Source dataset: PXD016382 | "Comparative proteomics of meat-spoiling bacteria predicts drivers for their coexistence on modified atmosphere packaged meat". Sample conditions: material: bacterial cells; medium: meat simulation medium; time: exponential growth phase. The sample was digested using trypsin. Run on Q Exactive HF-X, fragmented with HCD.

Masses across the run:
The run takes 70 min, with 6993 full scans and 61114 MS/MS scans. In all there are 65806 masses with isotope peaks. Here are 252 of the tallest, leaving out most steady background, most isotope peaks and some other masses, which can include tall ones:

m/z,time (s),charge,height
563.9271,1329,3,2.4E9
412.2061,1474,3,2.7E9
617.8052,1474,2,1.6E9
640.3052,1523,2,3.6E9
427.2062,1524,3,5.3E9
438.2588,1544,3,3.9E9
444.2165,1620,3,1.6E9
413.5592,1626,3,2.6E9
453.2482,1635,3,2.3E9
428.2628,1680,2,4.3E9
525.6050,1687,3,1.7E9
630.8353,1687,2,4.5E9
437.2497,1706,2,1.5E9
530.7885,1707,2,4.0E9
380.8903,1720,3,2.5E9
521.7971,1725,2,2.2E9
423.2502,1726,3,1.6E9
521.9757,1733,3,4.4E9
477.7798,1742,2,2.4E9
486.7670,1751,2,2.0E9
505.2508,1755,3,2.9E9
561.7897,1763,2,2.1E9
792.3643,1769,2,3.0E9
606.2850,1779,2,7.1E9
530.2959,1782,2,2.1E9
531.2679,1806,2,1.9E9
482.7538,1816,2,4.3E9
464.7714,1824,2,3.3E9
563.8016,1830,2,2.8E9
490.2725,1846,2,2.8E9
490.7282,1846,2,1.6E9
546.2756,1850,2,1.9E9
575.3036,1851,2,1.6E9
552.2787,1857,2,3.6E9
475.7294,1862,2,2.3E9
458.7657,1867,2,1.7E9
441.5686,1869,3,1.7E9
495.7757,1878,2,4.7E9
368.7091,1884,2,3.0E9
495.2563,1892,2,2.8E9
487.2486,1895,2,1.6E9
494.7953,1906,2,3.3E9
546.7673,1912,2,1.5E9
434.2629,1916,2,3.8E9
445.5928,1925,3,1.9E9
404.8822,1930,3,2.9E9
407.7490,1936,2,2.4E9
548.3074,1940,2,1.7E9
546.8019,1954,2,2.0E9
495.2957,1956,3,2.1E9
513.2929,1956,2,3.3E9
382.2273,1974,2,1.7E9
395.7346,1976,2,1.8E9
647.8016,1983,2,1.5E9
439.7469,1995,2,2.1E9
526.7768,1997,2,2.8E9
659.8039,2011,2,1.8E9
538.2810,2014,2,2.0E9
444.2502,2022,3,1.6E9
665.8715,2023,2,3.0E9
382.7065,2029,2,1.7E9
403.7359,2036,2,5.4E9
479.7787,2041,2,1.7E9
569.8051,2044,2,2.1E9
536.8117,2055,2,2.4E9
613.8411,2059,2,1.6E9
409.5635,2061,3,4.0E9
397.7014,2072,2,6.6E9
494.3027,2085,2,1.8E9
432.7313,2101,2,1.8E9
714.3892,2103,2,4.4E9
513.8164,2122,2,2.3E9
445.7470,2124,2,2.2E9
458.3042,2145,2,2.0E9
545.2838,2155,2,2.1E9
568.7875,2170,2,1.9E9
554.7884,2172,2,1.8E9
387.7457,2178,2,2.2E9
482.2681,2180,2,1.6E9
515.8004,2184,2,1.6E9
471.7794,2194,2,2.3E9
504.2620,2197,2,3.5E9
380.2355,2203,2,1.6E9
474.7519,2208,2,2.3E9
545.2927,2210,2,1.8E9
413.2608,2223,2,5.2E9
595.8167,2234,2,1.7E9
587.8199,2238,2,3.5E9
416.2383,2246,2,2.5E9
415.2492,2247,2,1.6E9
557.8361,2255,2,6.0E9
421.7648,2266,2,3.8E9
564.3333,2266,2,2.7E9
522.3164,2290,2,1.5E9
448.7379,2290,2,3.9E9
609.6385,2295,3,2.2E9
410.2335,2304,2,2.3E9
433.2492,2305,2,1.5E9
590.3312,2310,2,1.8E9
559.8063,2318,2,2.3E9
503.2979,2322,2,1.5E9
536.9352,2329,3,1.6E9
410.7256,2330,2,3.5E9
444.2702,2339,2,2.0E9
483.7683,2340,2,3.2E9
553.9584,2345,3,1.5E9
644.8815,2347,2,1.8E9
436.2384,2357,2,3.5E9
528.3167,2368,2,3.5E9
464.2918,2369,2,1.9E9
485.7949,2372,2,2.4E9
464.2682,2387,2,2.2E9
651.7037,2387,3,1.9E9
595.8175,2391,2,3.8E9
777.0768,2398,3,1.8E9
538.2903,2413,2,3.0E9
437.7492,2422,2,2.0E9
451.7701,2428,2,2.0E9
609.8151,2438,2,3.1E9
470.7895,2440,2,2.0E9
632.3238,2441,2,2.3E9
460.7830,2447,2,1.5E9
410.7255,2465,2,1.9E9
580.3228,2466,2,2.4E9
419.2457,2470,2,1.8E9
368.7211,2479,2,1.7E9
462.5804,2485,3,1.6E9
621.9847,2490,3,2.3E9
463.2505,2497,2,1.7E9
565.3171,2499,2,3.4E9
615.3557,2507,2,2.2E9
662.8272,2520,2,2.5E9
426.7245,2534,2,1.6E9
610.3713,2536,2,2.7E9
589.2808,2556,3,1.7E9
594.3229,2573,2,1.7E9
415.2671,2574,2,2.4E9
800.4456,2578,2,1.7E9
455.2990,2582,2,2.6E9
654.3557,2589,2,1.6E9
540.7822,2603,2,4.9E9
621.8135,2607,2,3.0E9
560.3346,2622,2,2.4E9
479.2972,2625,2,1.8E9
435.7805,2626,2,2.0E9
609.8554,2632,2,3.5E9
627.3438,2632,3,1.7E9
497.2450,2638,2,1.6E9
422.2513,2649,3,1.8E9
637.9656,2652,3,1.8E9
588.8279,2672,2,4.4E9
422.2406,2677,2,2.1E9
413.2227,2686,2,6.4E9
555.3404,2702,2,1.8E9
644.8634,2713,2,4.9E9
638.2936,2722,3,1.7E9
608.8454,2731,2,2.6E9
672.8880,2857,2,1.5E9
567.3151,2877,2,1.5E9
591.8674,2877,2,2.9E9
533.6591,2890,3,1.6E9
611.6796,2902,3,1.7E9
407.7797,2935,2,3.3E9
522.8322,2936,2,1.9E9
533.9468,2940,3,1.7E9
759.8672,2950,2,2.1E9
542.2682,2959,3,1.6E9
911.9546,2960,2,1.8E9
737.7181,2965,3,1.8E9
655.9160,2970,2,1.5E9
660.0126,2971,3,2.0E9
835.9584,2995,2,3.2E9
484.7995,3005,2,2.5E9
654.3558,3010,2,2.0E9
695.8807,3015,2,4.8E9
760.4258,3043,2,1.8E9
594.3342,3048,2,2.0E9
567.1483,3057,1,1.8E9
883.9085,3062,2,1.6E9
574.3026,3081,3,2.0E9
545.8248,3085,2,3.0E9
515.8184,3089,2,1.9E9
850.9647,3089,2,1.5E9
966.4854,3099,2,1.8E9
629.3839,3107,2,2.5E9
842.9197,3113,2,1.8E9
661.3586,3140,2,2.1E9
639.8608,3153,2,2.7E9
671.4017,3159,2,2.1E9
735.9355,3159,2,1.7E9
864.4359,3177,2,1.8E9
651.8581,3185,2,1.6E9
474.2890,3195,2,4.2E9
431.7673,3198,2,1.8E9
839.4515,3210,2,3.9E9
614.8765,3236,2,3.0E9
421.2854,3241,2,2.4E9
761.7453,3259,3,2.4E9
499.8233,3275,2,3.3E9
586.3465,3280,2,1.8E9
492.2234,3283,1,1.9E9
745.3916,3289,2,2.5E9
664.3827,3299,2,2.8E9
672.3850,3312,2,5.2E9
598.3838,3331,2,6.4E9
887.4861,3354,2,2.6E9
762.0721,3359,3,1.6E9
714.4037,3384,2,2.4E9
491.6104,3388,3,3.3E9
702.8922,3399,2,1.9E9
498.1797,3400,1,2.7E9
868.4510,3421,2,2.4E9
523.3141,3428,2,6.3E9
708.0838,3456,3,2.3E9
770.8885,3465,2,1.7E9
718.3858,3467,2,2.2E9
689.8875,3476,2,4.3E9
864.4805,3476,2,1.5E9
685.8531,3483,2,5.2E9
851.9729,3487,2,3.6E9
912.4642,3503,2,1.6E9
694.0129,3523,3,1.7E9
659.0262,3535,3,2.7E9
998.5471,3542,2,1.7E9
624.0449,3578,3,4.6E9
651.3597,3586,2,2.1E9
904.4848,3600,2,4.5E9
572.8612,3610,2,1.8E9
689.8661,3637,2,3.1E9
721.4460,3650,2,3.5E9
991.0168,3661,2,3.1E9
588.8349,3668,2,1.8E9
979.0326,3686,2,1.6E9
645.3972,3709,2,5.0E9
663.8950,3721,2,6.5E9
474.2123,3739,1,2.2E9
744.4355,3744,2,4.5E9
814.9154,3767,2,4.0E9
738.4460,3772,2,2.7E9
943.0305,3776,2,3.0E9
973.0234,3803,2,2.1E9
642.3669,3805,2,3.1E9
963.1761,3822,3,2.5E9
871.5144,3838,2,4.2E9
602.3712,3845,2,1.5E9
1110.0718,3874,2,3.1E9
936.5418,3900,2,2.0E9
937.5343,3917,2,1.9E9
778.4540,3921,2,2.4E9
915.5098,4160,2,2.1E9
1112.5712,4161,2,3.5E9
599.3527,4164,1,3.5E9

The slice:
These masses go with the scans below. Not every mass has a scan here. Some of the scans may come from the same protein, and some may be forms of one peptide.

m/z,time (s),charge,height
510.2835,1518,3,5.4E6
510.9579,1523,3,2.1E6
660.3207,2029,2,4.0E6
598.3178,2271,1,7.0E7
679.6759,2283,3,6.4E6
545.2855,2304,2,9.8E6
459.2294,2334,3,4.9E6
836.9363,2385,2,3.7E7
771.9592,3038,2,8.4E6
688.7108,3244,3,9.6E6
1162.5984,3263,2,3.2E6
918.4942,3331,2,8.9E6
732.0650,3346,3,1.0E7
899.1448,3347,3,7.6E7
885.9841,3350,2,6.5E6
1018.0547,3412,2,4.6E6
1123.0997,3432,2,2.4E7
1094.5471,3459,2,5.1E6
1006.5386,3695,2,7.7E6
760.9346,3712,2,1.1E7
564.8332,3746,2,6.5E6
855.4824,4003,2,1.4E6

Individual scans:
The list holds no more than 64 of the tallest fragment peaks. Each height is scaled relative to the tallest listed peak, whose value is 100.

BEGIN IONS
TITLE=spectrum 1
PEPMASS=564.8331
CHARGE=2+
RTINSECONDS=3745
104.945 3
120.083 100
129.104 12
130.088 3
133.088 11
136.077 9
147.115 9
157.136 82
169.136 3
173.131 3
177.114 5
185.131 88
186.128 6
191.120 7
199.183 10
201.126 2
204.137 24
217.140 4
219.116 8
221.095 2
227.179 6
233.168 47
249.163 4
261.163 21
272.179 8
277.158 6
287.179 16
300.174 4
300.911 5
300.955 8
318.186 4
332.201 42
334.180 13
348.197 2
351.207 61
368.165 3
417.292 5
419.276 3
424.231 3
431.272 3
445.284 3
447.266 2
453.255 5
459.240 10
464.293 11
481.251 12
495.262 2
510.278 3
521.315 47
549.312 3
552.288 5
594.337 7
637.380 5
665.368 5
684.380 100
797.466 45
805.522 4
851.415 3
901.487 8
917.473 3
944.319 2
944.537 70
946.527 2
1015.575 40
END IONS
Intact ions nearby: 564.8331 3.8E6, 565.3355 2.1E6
Assignment: IAFLYGIFGK, probability 99%
From: Dicarboxylate/amino acid:cation symporter (MX635_12010, A0AAW8RDP2)
Matched peaks:
Imm-F	120.083
y1-H2O	129.104
y1-NH3	130.088
Imm-Y	136.077
y1	147.115
a2	157.136
b2	185.131
y2-H2O	186.128
AF-CO internal	191.120
y2	204.137
AF internal	219.116
YG internal	221.095
LY-CO internal	249.163
y5^2	261.163
LY internal	277.158
GIF internal	318.186
b3	332.201
y3-NH3	334.180
y3	351.207
a4	417.292
FLY internal	424.231
b4	445.284
y4-NH3	447.266
y4	464.293
FLYG internal	481.251
y5	521.315
y6	684.380
y7	797.466
y8	944.537
y9	1015.575

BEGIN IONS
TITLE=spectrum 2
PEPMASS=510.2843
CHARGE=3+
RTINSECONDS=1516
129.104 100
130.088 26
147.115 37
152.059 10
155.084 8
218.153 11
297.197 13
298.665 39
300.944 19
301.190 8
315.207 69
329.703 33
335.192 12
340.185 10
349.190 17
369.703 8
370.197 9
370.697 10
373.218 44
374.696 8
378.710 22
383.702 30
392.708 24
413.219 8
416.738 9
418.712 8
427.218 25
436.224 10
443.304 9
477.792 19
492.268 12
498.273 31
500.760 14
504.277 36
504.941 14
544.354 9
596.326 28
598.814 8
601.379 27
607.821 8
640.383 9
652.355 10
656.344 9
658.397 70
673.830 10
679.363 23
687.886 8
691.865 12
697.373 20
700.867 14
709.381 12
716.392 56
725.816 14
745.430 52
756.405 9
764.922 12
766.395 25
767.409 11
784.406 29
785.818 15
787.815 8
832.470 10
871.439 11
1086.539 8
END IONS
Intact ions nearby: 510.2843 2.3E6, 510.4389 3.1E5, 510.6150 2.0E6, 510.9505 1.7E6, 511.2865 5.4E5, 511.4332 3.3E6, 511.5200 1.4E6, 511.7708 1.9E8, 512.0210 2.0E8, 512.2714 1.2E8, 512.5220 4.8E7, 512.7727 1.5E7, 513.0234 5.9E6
Assignment: LFIHGTSDGFIPPK, probability 90%
From: Putative hydrolases of the alpha/beta superfamily (BTBSAS_20177, A0A2X0S1P5, Brochothrix thermosphacta)
Matched peaks:
y1-H2O	129.104
y1-NH3	130.088
y1	147.115
y5^2	301.190
y6^2	329.703
b6^2	335.192
b7-H2O^2	369.703
b7^2	378.710
b8-H2O^2	427.218
b8^2	436.224
y10-H2O^2	500.760
precursor-H2O^3	504.277
y5	601.379
y6	658.397
b13^2	691.865
b7	756.405
precursor^2	764.922
b8	871.439

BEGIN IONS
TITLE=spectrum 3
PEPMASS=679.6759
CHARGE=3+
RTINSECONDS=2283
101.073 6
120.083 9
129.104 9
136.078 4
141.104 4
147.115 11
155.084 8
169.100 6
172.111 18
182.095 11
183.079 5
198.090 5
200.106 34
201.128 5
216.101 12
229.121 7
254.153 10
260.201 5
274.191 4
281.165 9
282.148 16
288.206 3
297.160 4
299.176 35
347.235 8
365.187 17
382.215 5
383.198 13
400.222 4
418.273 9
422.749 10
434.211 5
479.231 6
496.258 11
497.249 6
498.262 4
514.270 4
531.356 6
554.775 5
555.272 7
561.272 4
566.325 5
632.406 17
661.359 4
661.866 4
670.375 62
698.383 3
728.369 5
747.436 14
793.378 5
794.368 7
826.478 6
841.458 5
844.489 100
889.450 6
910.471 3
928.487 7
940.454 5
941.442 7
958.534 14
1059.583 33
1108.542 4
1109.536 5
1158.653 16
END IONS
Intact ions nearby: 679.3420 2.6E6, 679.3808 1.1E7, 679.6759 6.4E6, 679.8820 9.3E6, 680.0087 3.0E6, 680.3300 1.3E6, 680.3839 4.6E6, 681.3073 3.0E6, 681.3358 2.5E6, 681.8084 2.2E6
Assignment: KVANADELSPAFNSASSEAK as its M+1 isotope, probability 75%; or KVANADELSPAFN[Deamidated]SASSEAK, probability 10%; or something else, probability 15%
A deamidated peptide is hard to tell from a heavier isotope of the unmodified one.
From: Biotin carboxylase (accC, A0A7Z8D067)
Matched peaks for the leading candidate:
Imm-F	120.083
y1-H2O	129.104
b3-H2O^2	141.104
y1	147.115
y2-NH3	201.128
y11^2	554.775
y11^2+i	555.272
b7	728.369
y8	793.378
b8	841.458
b9-H2O	910.471
b9	928.487
y9	940.454
y11	1108.542
y11+i	1109.536

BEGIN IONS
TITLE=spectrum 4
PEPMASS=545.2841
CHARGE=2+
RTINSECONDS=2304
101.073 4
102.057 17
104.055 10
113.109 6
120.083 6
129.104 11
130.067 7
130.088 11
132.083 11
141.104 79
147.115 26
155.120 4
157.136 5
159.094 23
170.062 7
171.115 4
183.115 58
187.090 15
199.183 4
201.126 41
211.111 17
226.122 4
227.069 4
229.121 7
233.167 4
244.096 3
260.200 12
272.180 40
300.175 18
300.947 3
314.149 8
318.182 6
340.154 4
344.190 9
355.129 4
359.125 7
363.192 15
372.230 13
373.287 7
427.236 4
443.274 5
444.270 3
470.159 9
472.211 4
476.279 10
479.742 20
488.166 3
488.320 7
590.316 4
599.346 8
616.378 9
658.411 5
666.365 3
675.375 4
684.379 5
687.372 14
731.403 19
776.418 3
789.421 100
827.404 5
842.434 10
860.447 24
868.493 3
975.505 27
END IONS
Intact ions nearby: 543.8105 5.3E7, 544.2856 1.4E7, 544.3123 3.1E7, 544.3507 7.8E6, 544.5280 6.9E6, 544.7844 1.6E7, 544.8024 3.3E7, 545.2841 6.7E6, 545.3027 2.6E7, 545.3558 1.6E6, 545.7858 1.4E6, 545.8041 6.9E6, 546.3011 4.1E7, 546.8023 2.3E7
Assignment: EVEDQDLLK as its M+1 isotope, probability 99%
From: Uncharacterized protein (CKN69_09490, A0A7Z8CX00)
Matched peaks:
Imm-Q	101.073
a1	102.057
y1-H2O	129.104
y1-NH3	130.088
y1	147.115
a2	201.126
b2-H2O	211.111
b2	229.121
y2	260.200
y5-NH3^2	300.175
b3-H2O	340.154
DQD internal	359.125
y3	373.287
VEDQ internal	472.211
EDQD internal	488.166
y4	488.320
y5-NH3	599.346
y5	616.378
y6	731.403
y7-H2O	842.434
y7	860.447

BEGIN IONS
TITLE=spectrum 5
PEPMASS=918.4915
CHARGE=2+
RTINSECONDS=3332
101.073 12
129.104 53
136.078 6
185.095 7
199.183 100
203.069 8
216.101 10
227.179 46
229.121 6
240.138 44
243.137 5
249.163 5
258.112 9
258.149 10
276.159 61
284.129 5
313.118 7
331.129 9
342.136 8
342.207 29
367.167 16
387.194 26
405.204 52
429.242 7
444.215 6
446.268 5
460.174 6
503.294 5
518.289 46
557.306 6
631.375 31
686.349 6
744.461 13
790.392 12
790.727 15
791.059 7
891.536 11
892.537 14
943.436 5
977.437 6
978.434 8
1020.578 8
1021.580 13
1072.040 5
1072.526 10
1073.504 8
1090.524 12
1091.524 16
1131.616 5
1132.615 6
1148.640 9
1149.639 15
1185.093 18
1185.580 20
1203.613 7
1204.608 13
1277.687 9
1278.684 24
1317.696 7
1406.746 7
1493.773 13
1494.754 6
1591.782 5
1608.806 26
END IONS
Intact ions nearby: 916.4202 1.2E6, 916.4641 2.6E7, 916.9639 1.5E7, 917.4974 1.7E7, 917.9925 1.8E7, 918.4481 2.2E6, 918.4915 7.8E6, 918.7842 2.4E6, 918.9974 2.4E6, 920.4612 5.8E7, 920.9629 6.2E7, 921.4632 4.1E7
Assignment: LLDSQEQEFLLIEKE as its M+2 isotope, probability 95%
From: Uncharacterized protein (CKN69_09490, A0A7Z8CX00)
Matched peaks:
Imm-Q	101.073
a2	199.183
DS internal	203.069
SQ internal	216.101
b2	227.179
LD internal	229.121
IE internal	243.137
QE internal	258.112
y2-H2O	258.149
y2	276.159
DSQ-H2O internal	313.118
DSQ internal	331.129
b3	342.207
y3-H2O	387.194
y3	405.204
b4	429.242
LDSQ internal	444.215
y7^2	446.268
DSQE internal	460.174
EFLL internal	503.294
y4	518.289
b5	557.306
y5	631.375
b6	686.349
y6	744.461
y7	891.536
y7+i	892.537
y8	1020.578
y8+i	1021.580
b9-H2O	1072.526
b9-NH3	1073.504
b9	1090.524
b9+i	1091.524
y9-NH3	1131.616
y9-NH3+i	1132.615
y9	1148.640
y9+i	1149.639
b10	1203.613
b10+i	1204.608
y10	1277.687
y10+i	1278.684

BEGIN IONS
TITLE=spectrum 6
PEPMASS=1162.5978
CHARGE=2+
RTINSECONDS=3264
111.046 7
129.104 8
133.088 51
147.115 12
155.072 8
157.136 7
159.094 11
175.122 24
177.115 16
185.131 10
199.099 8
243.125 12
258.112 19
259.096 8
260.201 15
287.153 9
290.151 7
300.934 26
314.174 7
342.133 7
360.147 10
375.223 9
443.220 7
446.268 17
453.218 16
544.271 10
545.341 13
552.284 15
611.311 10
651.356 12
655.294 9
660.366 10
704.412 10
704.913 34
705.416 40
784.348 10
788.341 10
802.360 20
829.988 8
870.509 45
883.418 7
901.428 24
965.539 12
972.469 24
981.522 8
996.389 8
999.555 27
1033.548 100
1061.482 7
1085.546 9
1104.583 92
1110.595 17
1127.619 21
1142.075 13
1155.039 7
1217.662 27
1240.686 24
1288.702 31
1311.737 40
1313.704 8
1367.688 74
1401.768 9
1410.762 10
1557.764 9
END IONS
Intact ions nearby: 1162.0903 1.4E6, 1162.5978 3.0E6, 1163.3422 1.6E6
Assignment: unassigned

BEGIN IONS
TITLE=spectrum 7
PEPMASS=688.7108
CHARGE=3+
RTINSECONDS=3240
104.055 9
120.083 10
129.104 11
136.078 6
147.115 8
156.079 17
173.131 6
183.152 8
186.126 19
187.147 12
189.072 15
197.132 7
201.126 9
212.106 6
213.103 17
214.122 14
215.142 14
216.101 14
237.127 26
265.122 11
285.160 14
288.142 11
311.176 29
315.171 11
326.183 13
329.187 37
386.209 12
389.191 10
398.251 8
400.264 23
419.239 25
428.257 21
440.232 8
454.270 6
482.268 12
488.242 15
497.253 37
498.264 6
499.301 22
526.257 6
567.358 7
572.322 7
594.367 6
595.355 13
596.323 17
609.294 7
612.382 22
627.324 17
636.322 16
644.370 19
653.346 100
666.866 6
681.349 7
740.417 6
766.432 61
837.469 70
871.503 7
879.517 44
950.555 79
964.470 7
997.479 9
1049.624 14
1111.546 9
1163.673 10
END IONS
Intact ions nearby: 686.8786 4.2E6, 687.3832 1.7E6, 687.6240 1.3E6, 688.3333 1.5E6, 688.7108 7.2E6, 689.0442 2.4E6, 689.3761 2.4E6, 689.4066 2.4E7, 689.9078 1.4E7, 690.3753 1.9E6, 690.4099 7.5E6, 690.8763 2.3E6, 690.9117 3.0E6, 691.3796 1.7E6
Assignment: MGVTPDIAETVIPLGANTHK, probability 90%
From: Dicarboxylate/amino acid:cation symporter (MX635_12010, A0AAW8RDP2)
Matched peaks:
Imm-M	104.055
y1-H2O	129.104
y1	147.115
b2	189.072
b3	288.142
b4	389.191
y8^2	419.239
PDIAE internal	526.257
y6	627.324
y7	740.417
y8	837.469
y9	950.555
b10-H2O	997.479
y10	1049.624

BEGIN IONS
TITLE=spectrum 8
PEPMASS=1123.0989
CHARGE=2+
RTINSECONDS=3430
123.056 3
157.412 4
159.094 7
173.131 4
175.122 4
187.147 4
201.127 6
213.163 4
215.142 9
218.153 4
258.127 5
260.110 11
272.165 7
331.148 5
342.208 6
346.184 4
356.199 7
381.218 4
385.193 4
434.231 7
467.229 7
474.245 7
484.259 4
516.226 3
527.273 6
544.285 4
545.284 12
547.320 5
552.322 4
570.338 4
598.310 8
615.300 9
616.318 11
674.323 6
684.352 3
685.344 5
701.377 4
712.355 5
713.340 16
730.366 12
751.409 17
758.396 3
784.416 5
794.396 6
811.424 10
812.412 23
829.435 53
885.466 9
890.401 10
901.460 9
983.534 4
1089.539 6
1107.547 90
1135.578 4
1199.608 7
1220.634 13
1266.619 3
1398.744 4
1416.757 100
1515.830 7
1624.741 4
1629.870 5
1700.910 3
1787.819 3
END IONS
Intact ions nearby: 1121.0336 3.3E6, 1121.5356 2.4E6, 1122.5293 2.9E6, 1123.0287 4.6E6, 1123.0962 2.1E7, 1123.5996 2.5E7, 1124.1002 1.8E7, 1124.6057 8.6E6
Assignment: TLMQAANVPVIPGSDGFITDAK, probability 99%
From: a variant or close relative of Biotin carboxylase (accC, A0A7Z8D067)
Matched peaks:
a2	187.147
y2-NH3	201.127
VI internal	213.163
b2	215.142
y2	218.153
MQ internal	260.110
MQA internal	331.148
b3	346.184
AANV internal	356.199
y4	434.231
b4	474.245
b5-H2O	527.273
b5	545.284
y5	547.320
b6-H2O	598.310
b6	616.318
b7-H2O	712.355
b7-NH3	713.340
b7	730.366
y7	751.409
b8-H2O	811.424
b8-NH3	812.412
b8	829.435
y11-H2O	1089.539
y11	1107.547
y12	1220.634
y14-H2O	1398.744
y14	1416.757
y15	1515.830
y16	1629.870
y17	1700.910

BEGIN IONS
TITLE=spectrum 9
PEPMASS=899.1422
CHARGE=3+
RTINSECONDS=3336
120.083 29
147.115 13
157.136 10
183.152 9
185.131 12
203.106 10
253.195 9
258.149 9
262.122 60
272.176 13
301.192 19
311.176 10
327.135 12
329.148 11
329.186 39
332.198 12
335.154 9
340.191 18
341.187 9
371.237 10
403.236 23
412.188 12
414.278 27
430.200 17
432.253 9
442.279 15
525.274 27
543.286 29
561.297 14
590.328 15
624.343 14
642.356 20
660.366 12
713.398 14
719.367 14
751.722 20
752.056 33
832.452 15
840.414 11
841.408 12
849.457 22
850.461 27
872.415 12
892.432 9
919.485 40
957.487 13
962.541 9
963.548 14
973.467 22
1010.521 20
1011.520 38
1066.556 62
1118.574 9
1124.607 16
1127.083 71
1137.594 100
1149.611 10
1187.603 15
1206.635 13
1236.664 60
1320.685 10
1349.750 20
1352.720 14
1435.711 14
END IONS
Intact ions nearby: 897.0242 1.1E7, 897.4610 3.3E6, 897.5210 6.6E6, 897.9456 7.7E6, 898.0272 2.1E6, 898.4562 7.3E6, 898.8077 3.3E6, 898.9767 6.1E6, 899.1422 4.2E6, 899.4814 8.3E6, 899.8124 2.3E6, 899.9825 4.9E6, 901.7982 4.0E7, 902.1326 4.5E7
Assignment: IASGLPLEIQQEEVTITGHTIEC[Carbamidomethyl]R as its M+1 isotope, probability 90%
From: Biotin carboxylase (accC, A0A7Z8D067)
Matched peaks:
a2	157.136
b2	185.131
a4	301.192
b4-H2O	311.176
b4	329.186
y2	335.154
y7	872.415
y15-NH3^2	892.432
y16^2	957.487
y8	973.467
y19-NH3^2	1118.574
y19^2	1127.083
y10	1187.603

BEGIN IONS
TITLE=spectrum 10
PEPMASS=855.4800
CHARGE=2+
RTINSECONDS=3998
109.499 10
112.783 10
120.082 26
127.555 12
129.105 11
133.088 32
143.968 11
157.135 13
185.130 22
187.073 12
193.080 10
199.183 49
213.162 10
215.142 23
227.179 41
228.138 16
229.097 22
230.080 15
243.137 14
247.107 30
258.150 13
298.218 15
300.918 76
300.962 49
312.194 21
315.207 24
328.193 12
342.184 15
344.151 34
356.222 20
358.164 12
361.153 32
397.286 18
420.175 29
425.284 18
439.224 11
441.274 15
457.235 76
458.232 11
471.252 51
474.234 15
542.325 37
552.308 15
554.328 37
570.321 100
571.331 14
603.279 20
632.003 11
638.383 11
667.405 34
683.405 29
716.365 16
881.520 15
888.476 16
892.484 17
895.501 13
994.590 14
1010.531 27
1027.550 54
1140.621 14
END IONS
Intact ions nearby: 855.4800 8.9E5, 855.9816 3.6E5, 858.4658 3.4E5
Assignment: IIEDVLPTLIELNNN, probability 99%
From: PTS maltose transporter subunit IIBC (CKN69_07185, A0A2R8A3U3)
Matched peaks:
a2	199.183
b2	227.179
y2-H2O	229.097
y2-NH3	230.080
y2	247.107
LPT internal	312.194
DVL internal	328.193
LNN internal	342.184
EDV internal	344.151
b3	356.222
IED internal	358.164
y3	361.153
LPTL internal	425.284
IEDV internal	457.235
b4	471.252
y4	474.234
a5	542.325
b5-H2O	552.308
PTLIE internal	554.328
b5	570.321
y5	603.279
b6	683.405
y6	716.365
b8	881.520
b9	994.590
y9-NH3	1010.531
y9	1027.550
y10	1140.621

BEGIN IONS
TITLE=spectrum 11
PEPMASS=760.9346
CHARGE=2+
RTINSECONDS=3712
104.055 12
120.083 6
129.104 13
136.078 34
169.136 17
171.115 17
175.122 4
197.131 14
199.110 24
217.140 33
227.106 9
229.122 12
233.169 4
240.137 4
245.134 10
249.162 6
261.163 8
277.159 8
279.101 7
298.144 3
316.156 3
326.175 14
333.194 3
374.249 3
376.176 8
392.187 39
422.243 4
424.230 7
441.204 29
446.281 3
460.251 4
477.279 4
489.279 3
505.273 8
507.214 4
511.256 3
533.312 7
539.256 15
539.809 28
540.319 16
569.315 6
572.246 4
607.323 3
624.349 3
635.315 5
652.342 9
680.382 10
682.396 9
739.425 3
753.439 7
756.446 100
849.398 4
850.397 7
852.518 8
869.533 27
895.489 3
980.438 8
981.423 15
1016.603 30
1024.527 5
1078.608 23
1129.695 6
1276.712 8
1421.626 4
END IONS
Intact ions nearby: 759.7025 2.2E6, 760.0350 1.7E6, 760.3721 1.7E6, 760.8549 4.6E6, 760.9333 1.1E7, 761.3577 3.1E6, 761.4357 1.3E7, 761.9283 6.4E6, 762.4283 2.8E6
Assignment: IDYLFLPSGGLGLR, probability 90%
From: Biotin carboxylase (accC, A0A7Z8D067)
Matched peaks:
Imm-F	120.083
Imm-Y	136.078
y1	175.122
b2	229.122
LFL internal	374.249
b3	392.187
YLF internal	424.230
a4	477.279
b4	505.273
DYLF internal	539.256
a5	624.349
b5	652.342
y8-NH3	739.425
y8	756.446
y9	869.533
y10	1016.603
y11	1129.695

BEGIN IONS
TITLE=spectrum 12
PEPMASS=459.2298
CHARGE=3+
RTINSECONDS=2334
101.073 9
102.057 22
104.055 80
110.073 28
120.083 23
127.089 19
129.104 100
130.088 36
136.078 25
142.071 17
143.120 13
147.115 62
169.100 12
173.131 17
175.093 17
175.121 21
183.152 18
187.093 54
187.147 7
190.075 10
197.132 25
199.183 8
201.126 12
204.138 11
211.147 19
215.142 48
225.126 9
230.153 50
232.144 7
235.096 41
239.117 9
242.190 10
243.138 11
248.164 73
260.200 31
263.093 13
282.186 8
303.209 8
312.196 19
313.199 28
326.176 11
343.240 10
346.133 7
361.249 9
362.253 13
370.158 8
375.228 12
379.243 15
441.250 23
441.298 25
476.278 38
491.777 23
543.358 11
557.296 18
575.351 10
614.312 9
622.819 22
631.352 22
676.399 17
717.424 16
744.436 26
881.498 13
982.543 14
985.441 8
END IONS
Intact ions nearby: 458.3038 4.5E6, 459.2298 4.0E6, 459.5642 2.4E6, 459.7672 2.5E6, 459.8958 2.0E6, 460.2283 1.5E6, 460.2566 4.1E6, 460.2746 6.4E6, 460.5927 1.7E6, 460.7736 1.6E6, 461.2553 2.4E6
Assignment: MMMTHLNQELK, probability 99%
From: SDR family oxidoreductase (MX635_09390, A0AAW8RB38)
Matched peaks:
Imm-Q	101.073
Imm-E	102.057
Imm-M	104.055
Imm-H	110.073
y1-H2O	129.104
y1-NH3	130.088
y1	147.115
a2	235.096
y2-H2O	242.190
y2	260.200
b2	263.093
MTH internal	370.158
y7^2	441.250
y8^2	491.777
y9^2	557.296
y10^2	622.819
y5	631.352
y6	744.436
y7	881.498
y8	982.543

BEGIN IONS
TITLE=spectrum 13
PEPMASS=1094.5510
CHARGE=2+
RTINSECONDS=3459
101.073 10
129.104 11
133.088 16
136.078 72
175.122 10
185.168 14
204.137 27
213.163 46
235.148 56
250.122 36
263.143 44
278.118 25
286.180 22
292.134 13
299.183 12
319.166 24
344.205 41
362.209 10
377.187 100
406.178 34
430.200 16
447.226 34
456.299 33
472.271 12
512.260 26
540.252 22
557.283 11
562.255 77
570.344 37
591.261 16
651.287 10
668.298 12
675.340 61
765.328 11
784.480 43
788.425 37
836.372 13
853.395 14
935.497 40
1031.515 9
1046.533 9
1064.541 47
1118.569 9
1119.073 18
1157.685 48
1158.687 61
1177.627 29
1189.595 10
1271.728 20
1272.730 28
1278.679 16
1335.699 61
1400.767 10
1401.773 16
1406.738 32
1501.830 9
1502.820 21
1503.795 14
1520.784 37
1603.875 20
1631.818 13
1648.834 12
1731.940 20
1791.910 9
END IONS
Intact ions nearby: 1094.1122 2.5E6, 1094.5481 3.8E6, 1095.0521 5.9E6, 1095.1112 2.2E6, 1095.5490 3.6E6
Assignment: YVNYQNAGTIEFLLDQDGK, probability 99%
From: Biotin carboxylase (accC, A0A7Z8D067)
Matched peaks:
Imm-Q	101.073
y1-H2O	129.104
Imm-Y	136.078
y2	204.137
a2	235.148
NY-CO internal	250.122
b2	263.143
NY internal	278.118
YQ internal	292.134
y3	319.166
b3	377.187
NYQ internal	406.178
y4-NH3	430.200
y4	447.226
a4	512.260
b4	540.252
y5	562.255
b5-NH3	651.287
y6	675.340
b6-NH3	765.328
y7	788.425
b7-NH3	836.372
b7	853.395
y8	935.497
y9-H2O	1046.533
y9	1064.541
y10	1177.627
y11	1278.679
y12	1335.699
y13	1406.738
y14	1520.784
y15-NH3	1631.818
y15	1648.834
Likely interfering peptide: VIMIGATTENPYITINPAIR/2 at m/z 1094.12, with y1 175.122, b2 213.163, b3 344.205, y4 456.299, y5 570.344, y7 784.480, y10 1157.685, y11 1271.728, y12 1400.767, y13 1501.830

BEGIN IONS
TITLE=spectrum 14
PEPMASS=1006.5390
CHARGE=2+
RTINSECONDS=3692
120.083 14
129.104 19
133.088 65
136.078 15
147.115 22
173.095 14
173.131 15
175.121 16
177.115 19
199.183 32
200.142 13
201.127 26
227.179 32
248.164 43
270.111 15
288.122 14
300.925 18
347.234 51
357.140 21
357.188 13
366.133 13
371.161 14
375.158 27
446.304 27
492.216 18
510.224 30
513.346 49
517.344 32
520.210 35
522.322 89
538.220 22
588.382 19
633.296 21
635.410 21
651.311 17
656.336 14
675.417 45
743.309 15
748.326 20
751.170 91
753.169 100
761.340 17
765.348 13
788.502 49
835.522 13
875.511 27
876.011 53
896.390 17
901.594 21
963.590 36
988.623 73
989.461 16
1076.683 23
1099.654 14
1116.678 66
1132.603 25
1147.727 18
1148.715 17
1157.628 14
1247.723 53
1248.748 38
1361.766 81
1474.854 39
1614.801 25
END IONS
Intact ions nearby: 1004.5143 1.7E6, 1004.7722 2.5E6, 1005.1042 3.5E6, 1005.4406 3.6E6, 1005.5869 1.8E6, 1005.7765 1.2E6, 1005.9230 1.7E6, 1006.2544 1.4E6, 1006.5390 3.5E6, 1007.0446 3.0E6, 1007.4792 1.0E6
Assignment: ATDSYLNMQSILSAAVVTK, probability 99%
From: Biotin carboxylase (accC, A0A7Z8D067)
Matched peaks:
y1-H2O	129.104
Imm-Y	136.078
y1	147.115
b2	173.095
SI-CO internal	173.131
IL-CO internal	199.183
SI internal	201.127
IL internal	227.179
y2	248.164
b3-H2O	270.111
b3	288.122
y3	347.234
b4-H2O	357.140
DSY internal	366.133
b4	375.158
y4	446.304
a5	510.224
y5	517.344
b5-H2O	520.210
b5	538.220
y6	588.382
b6-H2O	633.296
b6	651.311
y7	675.417
b7-NH3	748.326
b7	765.348
y8	788.502
b8	896.390
y9	901.594
y10	988.623
y11-NH3	1099.654
y11	1116.678
y12	1247.723
y13	1361.766
y14	1474.854

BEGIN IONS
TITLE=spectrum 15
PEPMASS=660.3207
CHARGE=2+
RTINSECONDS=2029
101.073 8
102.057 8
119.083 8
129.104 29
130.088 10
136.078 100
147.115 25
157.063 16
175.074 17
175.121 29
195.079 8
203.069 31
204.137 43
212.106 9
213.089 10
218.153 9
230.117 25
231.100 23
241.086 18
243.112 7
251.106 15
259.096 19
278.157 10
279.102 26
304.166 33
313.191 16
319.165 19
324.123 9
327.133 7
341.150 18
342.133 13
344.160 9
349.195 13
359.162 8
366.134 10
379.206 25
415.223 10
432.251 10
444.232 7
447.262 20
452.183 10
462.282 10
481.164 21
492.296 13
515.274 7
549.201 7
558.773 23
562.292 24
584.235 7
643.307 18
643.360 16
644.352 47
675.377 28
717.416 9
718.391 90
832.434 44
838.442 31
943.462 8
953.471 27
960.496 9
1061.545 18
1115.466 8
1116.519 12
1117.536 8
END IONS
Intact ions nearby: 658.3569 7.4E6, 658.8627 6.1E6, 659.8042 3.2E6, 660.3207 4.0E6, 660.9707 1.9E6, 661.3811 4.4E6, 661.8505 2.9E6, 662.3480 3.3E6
Assignment: EETQNPELTMK, probability 99%
From: Uncharacterized protein (CKN69_09490, A0A7Z8CX00)
Matched peaks:
Imm-Q	101.073
a1	102.057
y1-H2O	129.104
y1-NH3	130.088
y1	147.115
a2	231.100
b2-H2O	241.086
b2	259.096
y2	278.157
NPE internal	341.150
b3-H2O	342.133
TQN internal	344.160
ETQ internal	359.162
y3	379.206
y4	492.296
b5-H2O	584.235
y6	718.391
y7	832.434
y8-NH3	943.462
y8	960.496
y9	1061.545
Likely interfering peptide: SDYDYLDKDGK/2 at m/z 659.80, with b2 203.069, y2 204.137, y3 319.165, b3 366.134, y4 447.262, b4 481.164, y5 562.292, y6 675.377, y7 838.442, y8 953.471, b9 1115.466

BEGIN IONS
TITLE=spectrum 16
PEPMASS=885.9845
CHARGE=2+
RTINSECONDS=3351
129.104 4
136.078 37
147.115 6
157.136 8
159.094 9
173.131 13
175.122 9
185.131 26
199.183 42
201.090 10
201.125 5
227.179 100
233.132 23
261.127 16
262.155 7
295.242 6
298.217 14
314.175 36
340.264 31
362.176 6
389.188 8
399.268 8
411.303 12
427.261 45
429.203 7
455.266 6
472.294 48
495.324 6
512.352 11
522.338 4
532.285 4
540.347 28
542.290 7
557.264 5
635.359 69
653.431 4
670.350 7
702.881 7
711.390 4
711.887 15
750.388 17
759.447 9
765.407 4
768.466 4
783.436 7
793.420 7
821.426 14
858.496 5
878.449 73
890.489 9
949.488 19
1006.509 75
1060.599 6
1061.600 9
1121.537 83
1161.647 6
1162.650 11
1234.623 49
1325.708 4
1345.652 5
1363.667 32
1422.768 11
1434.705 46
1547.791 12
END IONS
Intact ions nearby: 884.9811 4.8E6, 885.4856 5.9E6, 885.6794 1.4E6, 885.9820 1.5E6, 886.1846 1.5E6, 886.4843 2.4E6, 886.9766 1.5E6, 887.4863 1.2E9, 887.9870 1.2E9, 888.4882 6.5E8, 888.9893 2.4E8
Assignment: IAYPYTGIMGTAQAALK as its M+2 isotope, probability 60%; or something else, probability 40%
From: SDR family oxidoreductase (MX635_09390, A0AAW8RB38), if the peptide is right
Matched peaks:
y1-H2O	129.104
Imm-Y	136.078
y1	147.115
a2	157.136
b2	185.131
y14^2	711.390
y14^2+i	711.887
y8	759.447
y9	890.489
y11	1060.599
y11+i	1061.600
y12	1161.647
y12+i	1162.650

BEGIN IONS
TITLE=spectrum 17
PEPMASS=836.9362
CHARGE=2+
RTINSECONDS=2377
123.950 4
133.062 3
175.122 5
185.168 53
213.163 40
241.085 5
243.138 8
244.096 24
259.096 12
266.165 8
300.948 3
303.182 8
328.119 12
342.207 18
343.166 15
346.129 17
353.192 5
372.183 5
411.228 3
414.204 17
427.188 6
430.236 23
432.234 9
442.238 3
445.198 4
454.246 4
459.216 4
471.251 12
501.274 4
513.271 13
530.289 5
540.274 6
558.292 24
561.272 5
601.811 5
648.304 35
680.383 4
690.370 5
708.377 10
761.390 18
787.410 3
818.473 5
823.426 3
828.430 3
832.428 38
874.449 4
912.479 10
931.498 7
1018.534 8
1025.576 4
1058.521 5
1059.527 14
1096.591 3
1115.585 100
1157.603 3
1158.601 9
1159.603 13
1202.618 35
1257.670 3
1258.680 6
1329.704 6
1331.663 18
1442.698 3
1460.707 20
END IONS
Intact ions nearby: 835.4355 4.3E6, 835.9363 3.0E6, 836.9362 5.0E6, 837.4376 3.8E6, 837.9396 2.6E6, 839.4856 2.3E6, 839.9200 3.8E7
Assignment: VIEESPSVAISEEQR, probability 99%
From: Biotin carboxylase (accC, A0A7Z8D067)
Matched peaks:
y1	175.122
a2	185.168
b2	213.163
EE-H2O internal	241.085
IE internal	243.138
EE internal	259.096
y2	303.182
EES-H2O internal	328.119
b3	342.207
EES internal	346.129
IEE internal	372.183
IEES internal	459.216
b4	471.251
b5-H2O	540.274
y10^2	558.292
y4	561.272
y11^2	601.811
y5	648.304
y6	761.390
b8-H2O	823.426
y7	832.428
b9	912.479
y8	931.498
y9	1018.534
b10	1025.576
y10	1115.585
y11	1202.618
y12	1331.663
y13-H2O	1442.698
y13	1460.707
Likely interfering peptide: DQVAVVGQSGDLAPADK/2 at m/z 835.44, with b2 244.096, b3 343.166, b4 414.204, y4 430.236, y5 501.274, b5 513.271, y11 1058.521, y12 1157.603

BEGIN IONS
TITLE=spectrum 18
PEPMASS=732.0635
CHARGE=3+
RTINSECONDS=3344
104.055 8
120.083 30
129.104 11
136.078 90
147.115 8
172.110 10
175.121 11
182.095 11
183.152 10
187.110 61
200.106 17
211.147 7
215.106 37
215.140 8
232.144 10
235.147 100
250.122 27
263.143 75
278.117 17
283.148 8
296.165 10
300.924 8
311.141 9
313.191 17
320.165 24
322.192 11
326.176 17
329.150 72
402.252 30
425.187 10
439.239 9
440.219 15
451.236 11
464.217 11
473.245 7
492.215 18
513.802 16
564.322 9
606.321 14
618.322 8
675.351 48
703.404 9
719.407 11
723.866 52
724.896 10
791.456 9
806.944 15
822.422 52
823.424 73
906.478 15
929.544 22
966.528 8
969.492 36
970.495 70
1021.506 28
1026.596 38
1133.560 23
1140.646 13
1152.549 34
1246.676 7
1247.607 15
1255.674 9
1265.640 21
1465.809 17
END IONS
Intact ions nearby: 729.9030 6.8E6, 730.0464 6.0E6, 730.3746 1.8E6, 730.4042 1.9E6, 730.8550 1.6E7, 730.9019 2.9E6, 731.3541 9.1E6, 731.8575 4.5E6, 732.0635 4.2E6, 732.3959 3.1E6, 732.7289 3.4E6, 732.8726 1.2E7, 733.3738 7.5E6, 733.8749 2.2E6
Assignment: VYVGYFPLDNPPIISDEKK, probability 99%
From: SDR family oxidoreductase (MX635_09390, A0AAW8RB38)
Matched peaks:
Imm-F	120.083
y1-H2O	129.104
Imm-Y	136.078
y1	147.115
a2	235.147
b2	263.143
YVG internal	320.165
PLD internal	326.176
PLDN internal	440.219
FPLD internal	473.245
y9^2	513.802
y5	606.321
y6	719.407
y13-NH3^2	724.896
y14^2	806.944
y8	929.544
y17^2	966.528
y9	1026.596
y10	1140.646
y11	1255.674
b11	1265.640
y13	1465.809
Likely interfering peptide: QAIMDDNLLEFR/2 at m/z 732.87, with y1 175.121, b2 200.106, b3 313.191, y2 322.192, y3 451.236, y4 564.322, y6 791.456, y7 906.478, y8 1021.506, y9 1152.549

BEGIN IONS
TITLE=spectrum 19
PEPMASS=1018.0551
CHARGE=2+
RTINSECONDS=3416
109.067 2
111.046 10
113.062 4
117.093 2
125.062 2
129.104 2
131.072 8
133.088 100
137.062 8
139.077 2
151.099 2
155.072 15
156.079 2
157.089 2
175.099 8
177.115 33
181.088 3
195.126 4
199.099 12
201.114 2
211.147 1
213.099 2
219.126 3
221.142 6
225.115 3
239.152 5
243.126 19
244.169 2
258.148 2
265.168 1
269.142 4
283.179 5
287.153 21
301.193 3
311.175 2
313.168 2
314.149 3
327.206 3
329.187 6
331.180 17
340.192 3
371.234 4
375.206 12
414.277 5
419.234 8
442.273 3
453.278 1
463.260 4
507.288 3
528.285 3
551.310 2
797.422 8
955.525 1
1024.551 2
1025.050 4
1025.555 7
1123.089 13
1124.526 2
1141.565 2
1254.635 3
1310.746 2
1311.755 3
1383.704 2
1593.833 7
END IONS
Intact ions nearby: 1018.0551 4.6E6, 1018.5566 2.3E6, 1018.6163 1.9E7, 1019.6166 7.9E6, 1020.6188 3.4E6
Assignment: IASGLPLEIQQEEVTITGH, probability 90%
From: Biotin carboxylase (accC, A0A7Z8D067)
Matched peaks:
y1	156.079
y2	213.099
a3	244.169
a4	301.193
b4-H2O	311.175
y3	314.149
b4	329.187
a5	414.277
b5	442.273
y5	528.285
y14^2	797.422
y10	1141.565
y12	1383.704
y14	1593.833

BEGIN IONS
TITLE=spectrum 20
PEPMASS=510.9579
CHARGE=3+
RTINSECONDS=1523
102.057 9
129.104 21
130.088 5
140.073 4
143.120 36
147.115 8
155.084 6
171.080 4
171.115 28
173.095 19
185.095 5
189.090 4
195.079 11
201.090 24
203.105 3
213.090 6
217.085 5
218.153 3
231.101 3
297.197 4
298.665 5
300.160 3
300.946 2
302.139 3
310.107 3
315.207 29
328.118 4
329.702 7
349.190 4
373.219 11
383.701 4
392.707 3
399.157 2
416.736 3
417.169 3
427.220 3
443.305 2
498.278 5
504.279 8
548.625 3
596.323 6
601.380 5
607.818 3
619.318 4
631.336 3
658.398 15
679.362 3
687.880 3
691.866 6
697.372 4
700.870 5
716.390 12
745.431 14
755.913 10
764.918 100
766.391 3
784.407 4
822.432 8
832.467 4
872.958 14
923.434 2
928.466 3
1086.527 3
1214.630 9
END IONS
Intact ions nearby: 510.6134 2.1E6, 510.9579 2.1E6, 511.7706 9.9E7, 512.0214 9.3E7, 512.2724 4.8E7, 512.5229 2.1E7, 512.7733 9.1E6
Assignment: LFIHGTSDGFIPPK as its M+2 isotope, probability 10%; or LFIHGTDSGFIPPK as its M+2 isotope, probability 10%; or TSRGKWVGSYFLK as its M+2 isotope, probability 5%; or something else, probability 75%
From: Putative hydrolases of the alpha/beta superfamily (BTBSAS_20177, A0A2X0S1P5, Brochothrix thermosphacta), if the peptide is right
Matched peaks for the leading candidate:
y1-H2O	129.104
y1-NH3	130.088
y1	147.115
y3^2	171.115
y6^2	329.702
b8-H2O^2	427.220
precursor-H2O^3	504.279
y5	601.380
y6	658.398
b13^2	691.866
precursor^2	764.918
b9	928.466

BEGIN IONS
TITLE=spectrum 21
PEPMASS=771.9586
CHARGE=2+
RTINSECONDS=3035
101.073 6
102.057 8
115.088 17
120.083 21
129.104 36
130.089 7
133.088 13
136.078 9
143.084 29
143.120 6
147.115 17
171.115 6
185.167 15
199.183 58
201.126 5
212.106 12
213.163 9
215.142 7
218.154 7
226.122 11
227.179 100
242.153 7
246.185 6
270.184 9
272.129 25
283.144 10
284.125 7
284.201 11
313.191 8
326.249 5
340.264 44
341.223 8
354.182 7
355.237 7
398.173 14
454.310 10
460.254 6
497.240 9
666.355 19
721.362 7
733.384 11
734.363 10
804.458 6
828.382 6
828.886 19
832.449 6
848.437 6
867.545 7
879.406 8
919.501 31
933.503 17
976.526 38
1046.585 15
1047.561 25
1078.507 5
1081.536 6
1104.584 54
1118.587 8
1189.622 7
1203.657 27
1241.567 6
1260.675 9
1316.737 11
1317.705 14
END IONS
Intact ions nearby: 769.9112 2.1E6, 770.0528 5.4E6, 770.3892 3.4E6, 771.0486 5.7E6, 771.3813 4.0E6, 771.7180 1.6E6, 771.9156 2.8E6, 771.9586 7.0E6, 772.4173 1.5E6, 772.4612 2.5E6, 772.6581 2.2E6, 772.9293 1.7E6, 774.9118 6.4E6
Assignment: IIIVGAGPGVGYEVAK, probability 99%
From: SDR family oxidoreductase (MX635_09390, A0AAW8RB38)
Matched peaks:
Imm-E	102.057
y1-H2O	129.104
y1-NH3	130.089
Imm-Y	136.078
VA-CO internal	143.120
y1	147.115
VA internal	171.115
IV-CO internal	185.167
a2	199.183
y2-NH3	201.126
IV internal	213.163
y2	218.154
AGP internal	226.122
b2	227.179
IVG internal	270.184
IIV internal	326.249
b3	340.264
IVGA internal	341.223
y9^2	460.254
y6	666.355
y9	919.501
y10	976.526
y11	1047.561
y12	1104.584
y13	1203.657
y14	1316.737
Likely interfering peptide: NPADVLTVGDSVEVK/2 at m/z 771.91, with b2 212.106, y2 246.185, b3 283.144, b4 398.173, b5 497.240, y7 733.384, y8 832.449, y9 933.503, y10 1046.585

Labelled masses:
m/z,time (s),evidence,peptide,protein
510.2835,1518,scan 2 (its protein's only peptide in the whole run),LFIHGTSDGFIPPK,Putative hydrolases of the alpha/beta superfamily (A0A2X0S1P5) (rests on one peptide)
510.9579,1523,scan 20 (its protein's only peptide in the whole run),LFIHGTSDGFIPPK as its M+2 isotope (only a guess),"Putative hydrolases of the alpha/beta superfamily (A0A2X0S1P5), if the peptide is right (rests on one peptide)"
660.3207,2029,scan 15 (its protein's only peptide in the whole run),EETQNPELTMK,Uncharacterized protein (A0A7Z8CX00) (rests on one peptide)
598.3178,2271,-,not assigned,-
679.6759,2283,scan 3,KVANADELSPAFNSASSEAK as its M+1 isotope (uncertain),accC
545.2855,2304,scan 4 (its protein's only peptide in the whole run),EVEDQDLLK as its M+1 isotope,Uncharacterized protein (A0A7Z8CX00) (rests on one peptide)
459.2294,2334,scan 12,MMMTHLNQELK,SDR family oxidoreductase (A0AAW8RB38)
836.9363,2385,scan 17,VIEESPSVAISEEQR,accC
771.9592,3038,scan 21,IIIVGAGPGVGYEVAK,SDR family oxidoreductase (A0AAW8RB38)
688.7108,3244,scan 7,MGVTPDIAETVIPLGANTHK,Dicarboxylate/amino acid:cation symporter (A0AAW8RDP2)
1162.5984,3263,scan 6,not assigned,-
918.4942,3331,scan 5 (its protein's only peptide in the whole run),LLDSQEQEFLLIEKE as its M+2 isotope,Uncharacterized protein (A0A7Z8CX00) (rests on one peptide)
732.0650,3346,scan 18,VYVGYFPLDNPPIISDEKK,SDR family oxidoreductase (A0AAW8RB38)
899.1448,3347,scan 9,IASGLPLEIQQEEVTITGHTIEC[Carbamidomethyl]R as its M+1 isotope,accC
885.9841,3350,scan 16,IAYPYTGIMGTAQAALK as its M+2 isotope (uncertain),"SDR family oxidoreductase (A0AAW8RB38), if the peptide is right"
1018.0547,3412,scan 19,IASGLPLEIQQEEVTITGH,accC
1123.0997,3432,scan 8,TLMQAANVPVIPGSDGFITDAK,a variant or close relative of accC
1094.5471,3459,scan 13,YVNYQNAGTIEFLLDQDGK,accC
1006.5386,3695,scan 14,ATDSYLNMQSILSAAVVTK,accC
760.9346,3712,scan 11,IDYLFLPSGGLGLR,accC
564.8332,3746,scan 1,IAFLYGIFGK,Dicarboxylate/amino acid:cation symporter (A0AAW8RDP2)
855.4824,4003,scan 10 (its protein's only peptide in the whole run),IIEDVLPTLIELNNN,PTS maltose transporter subunit IIBC (A0A2R8A3U3) (rests on one peptide)

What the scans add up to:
- Scans 1 and 7: 2 peptides of Dicarboxylate/amino acid:cation symporter (MX635_12010, A0AAW8RDP2). These scans cover residues 283-302 and 313-322 of its 417 residues.
- Scans 3, 8, 9, 11, 13, 14, 17 and 19: 8 peptides of Biotin carboxylase (accC, A0A7Z8D067) or of its close relatives.
- Scans 4, 5 and 15: 3 peptides of Uncharacterized protein (CKN69_09490, A0A7Z8CX00). These scans cover residues 47-57, 77-85 and 184-198 of its 198 residues.
- Scans 12, 18 and 21: 3 peptides of SDR family oxidoreductase (MX635_09390, A0AAW8RB38). These scans cover residues 5-20, 162-172 and 176-194 of its 239 residues. Scan 16 may belong here too.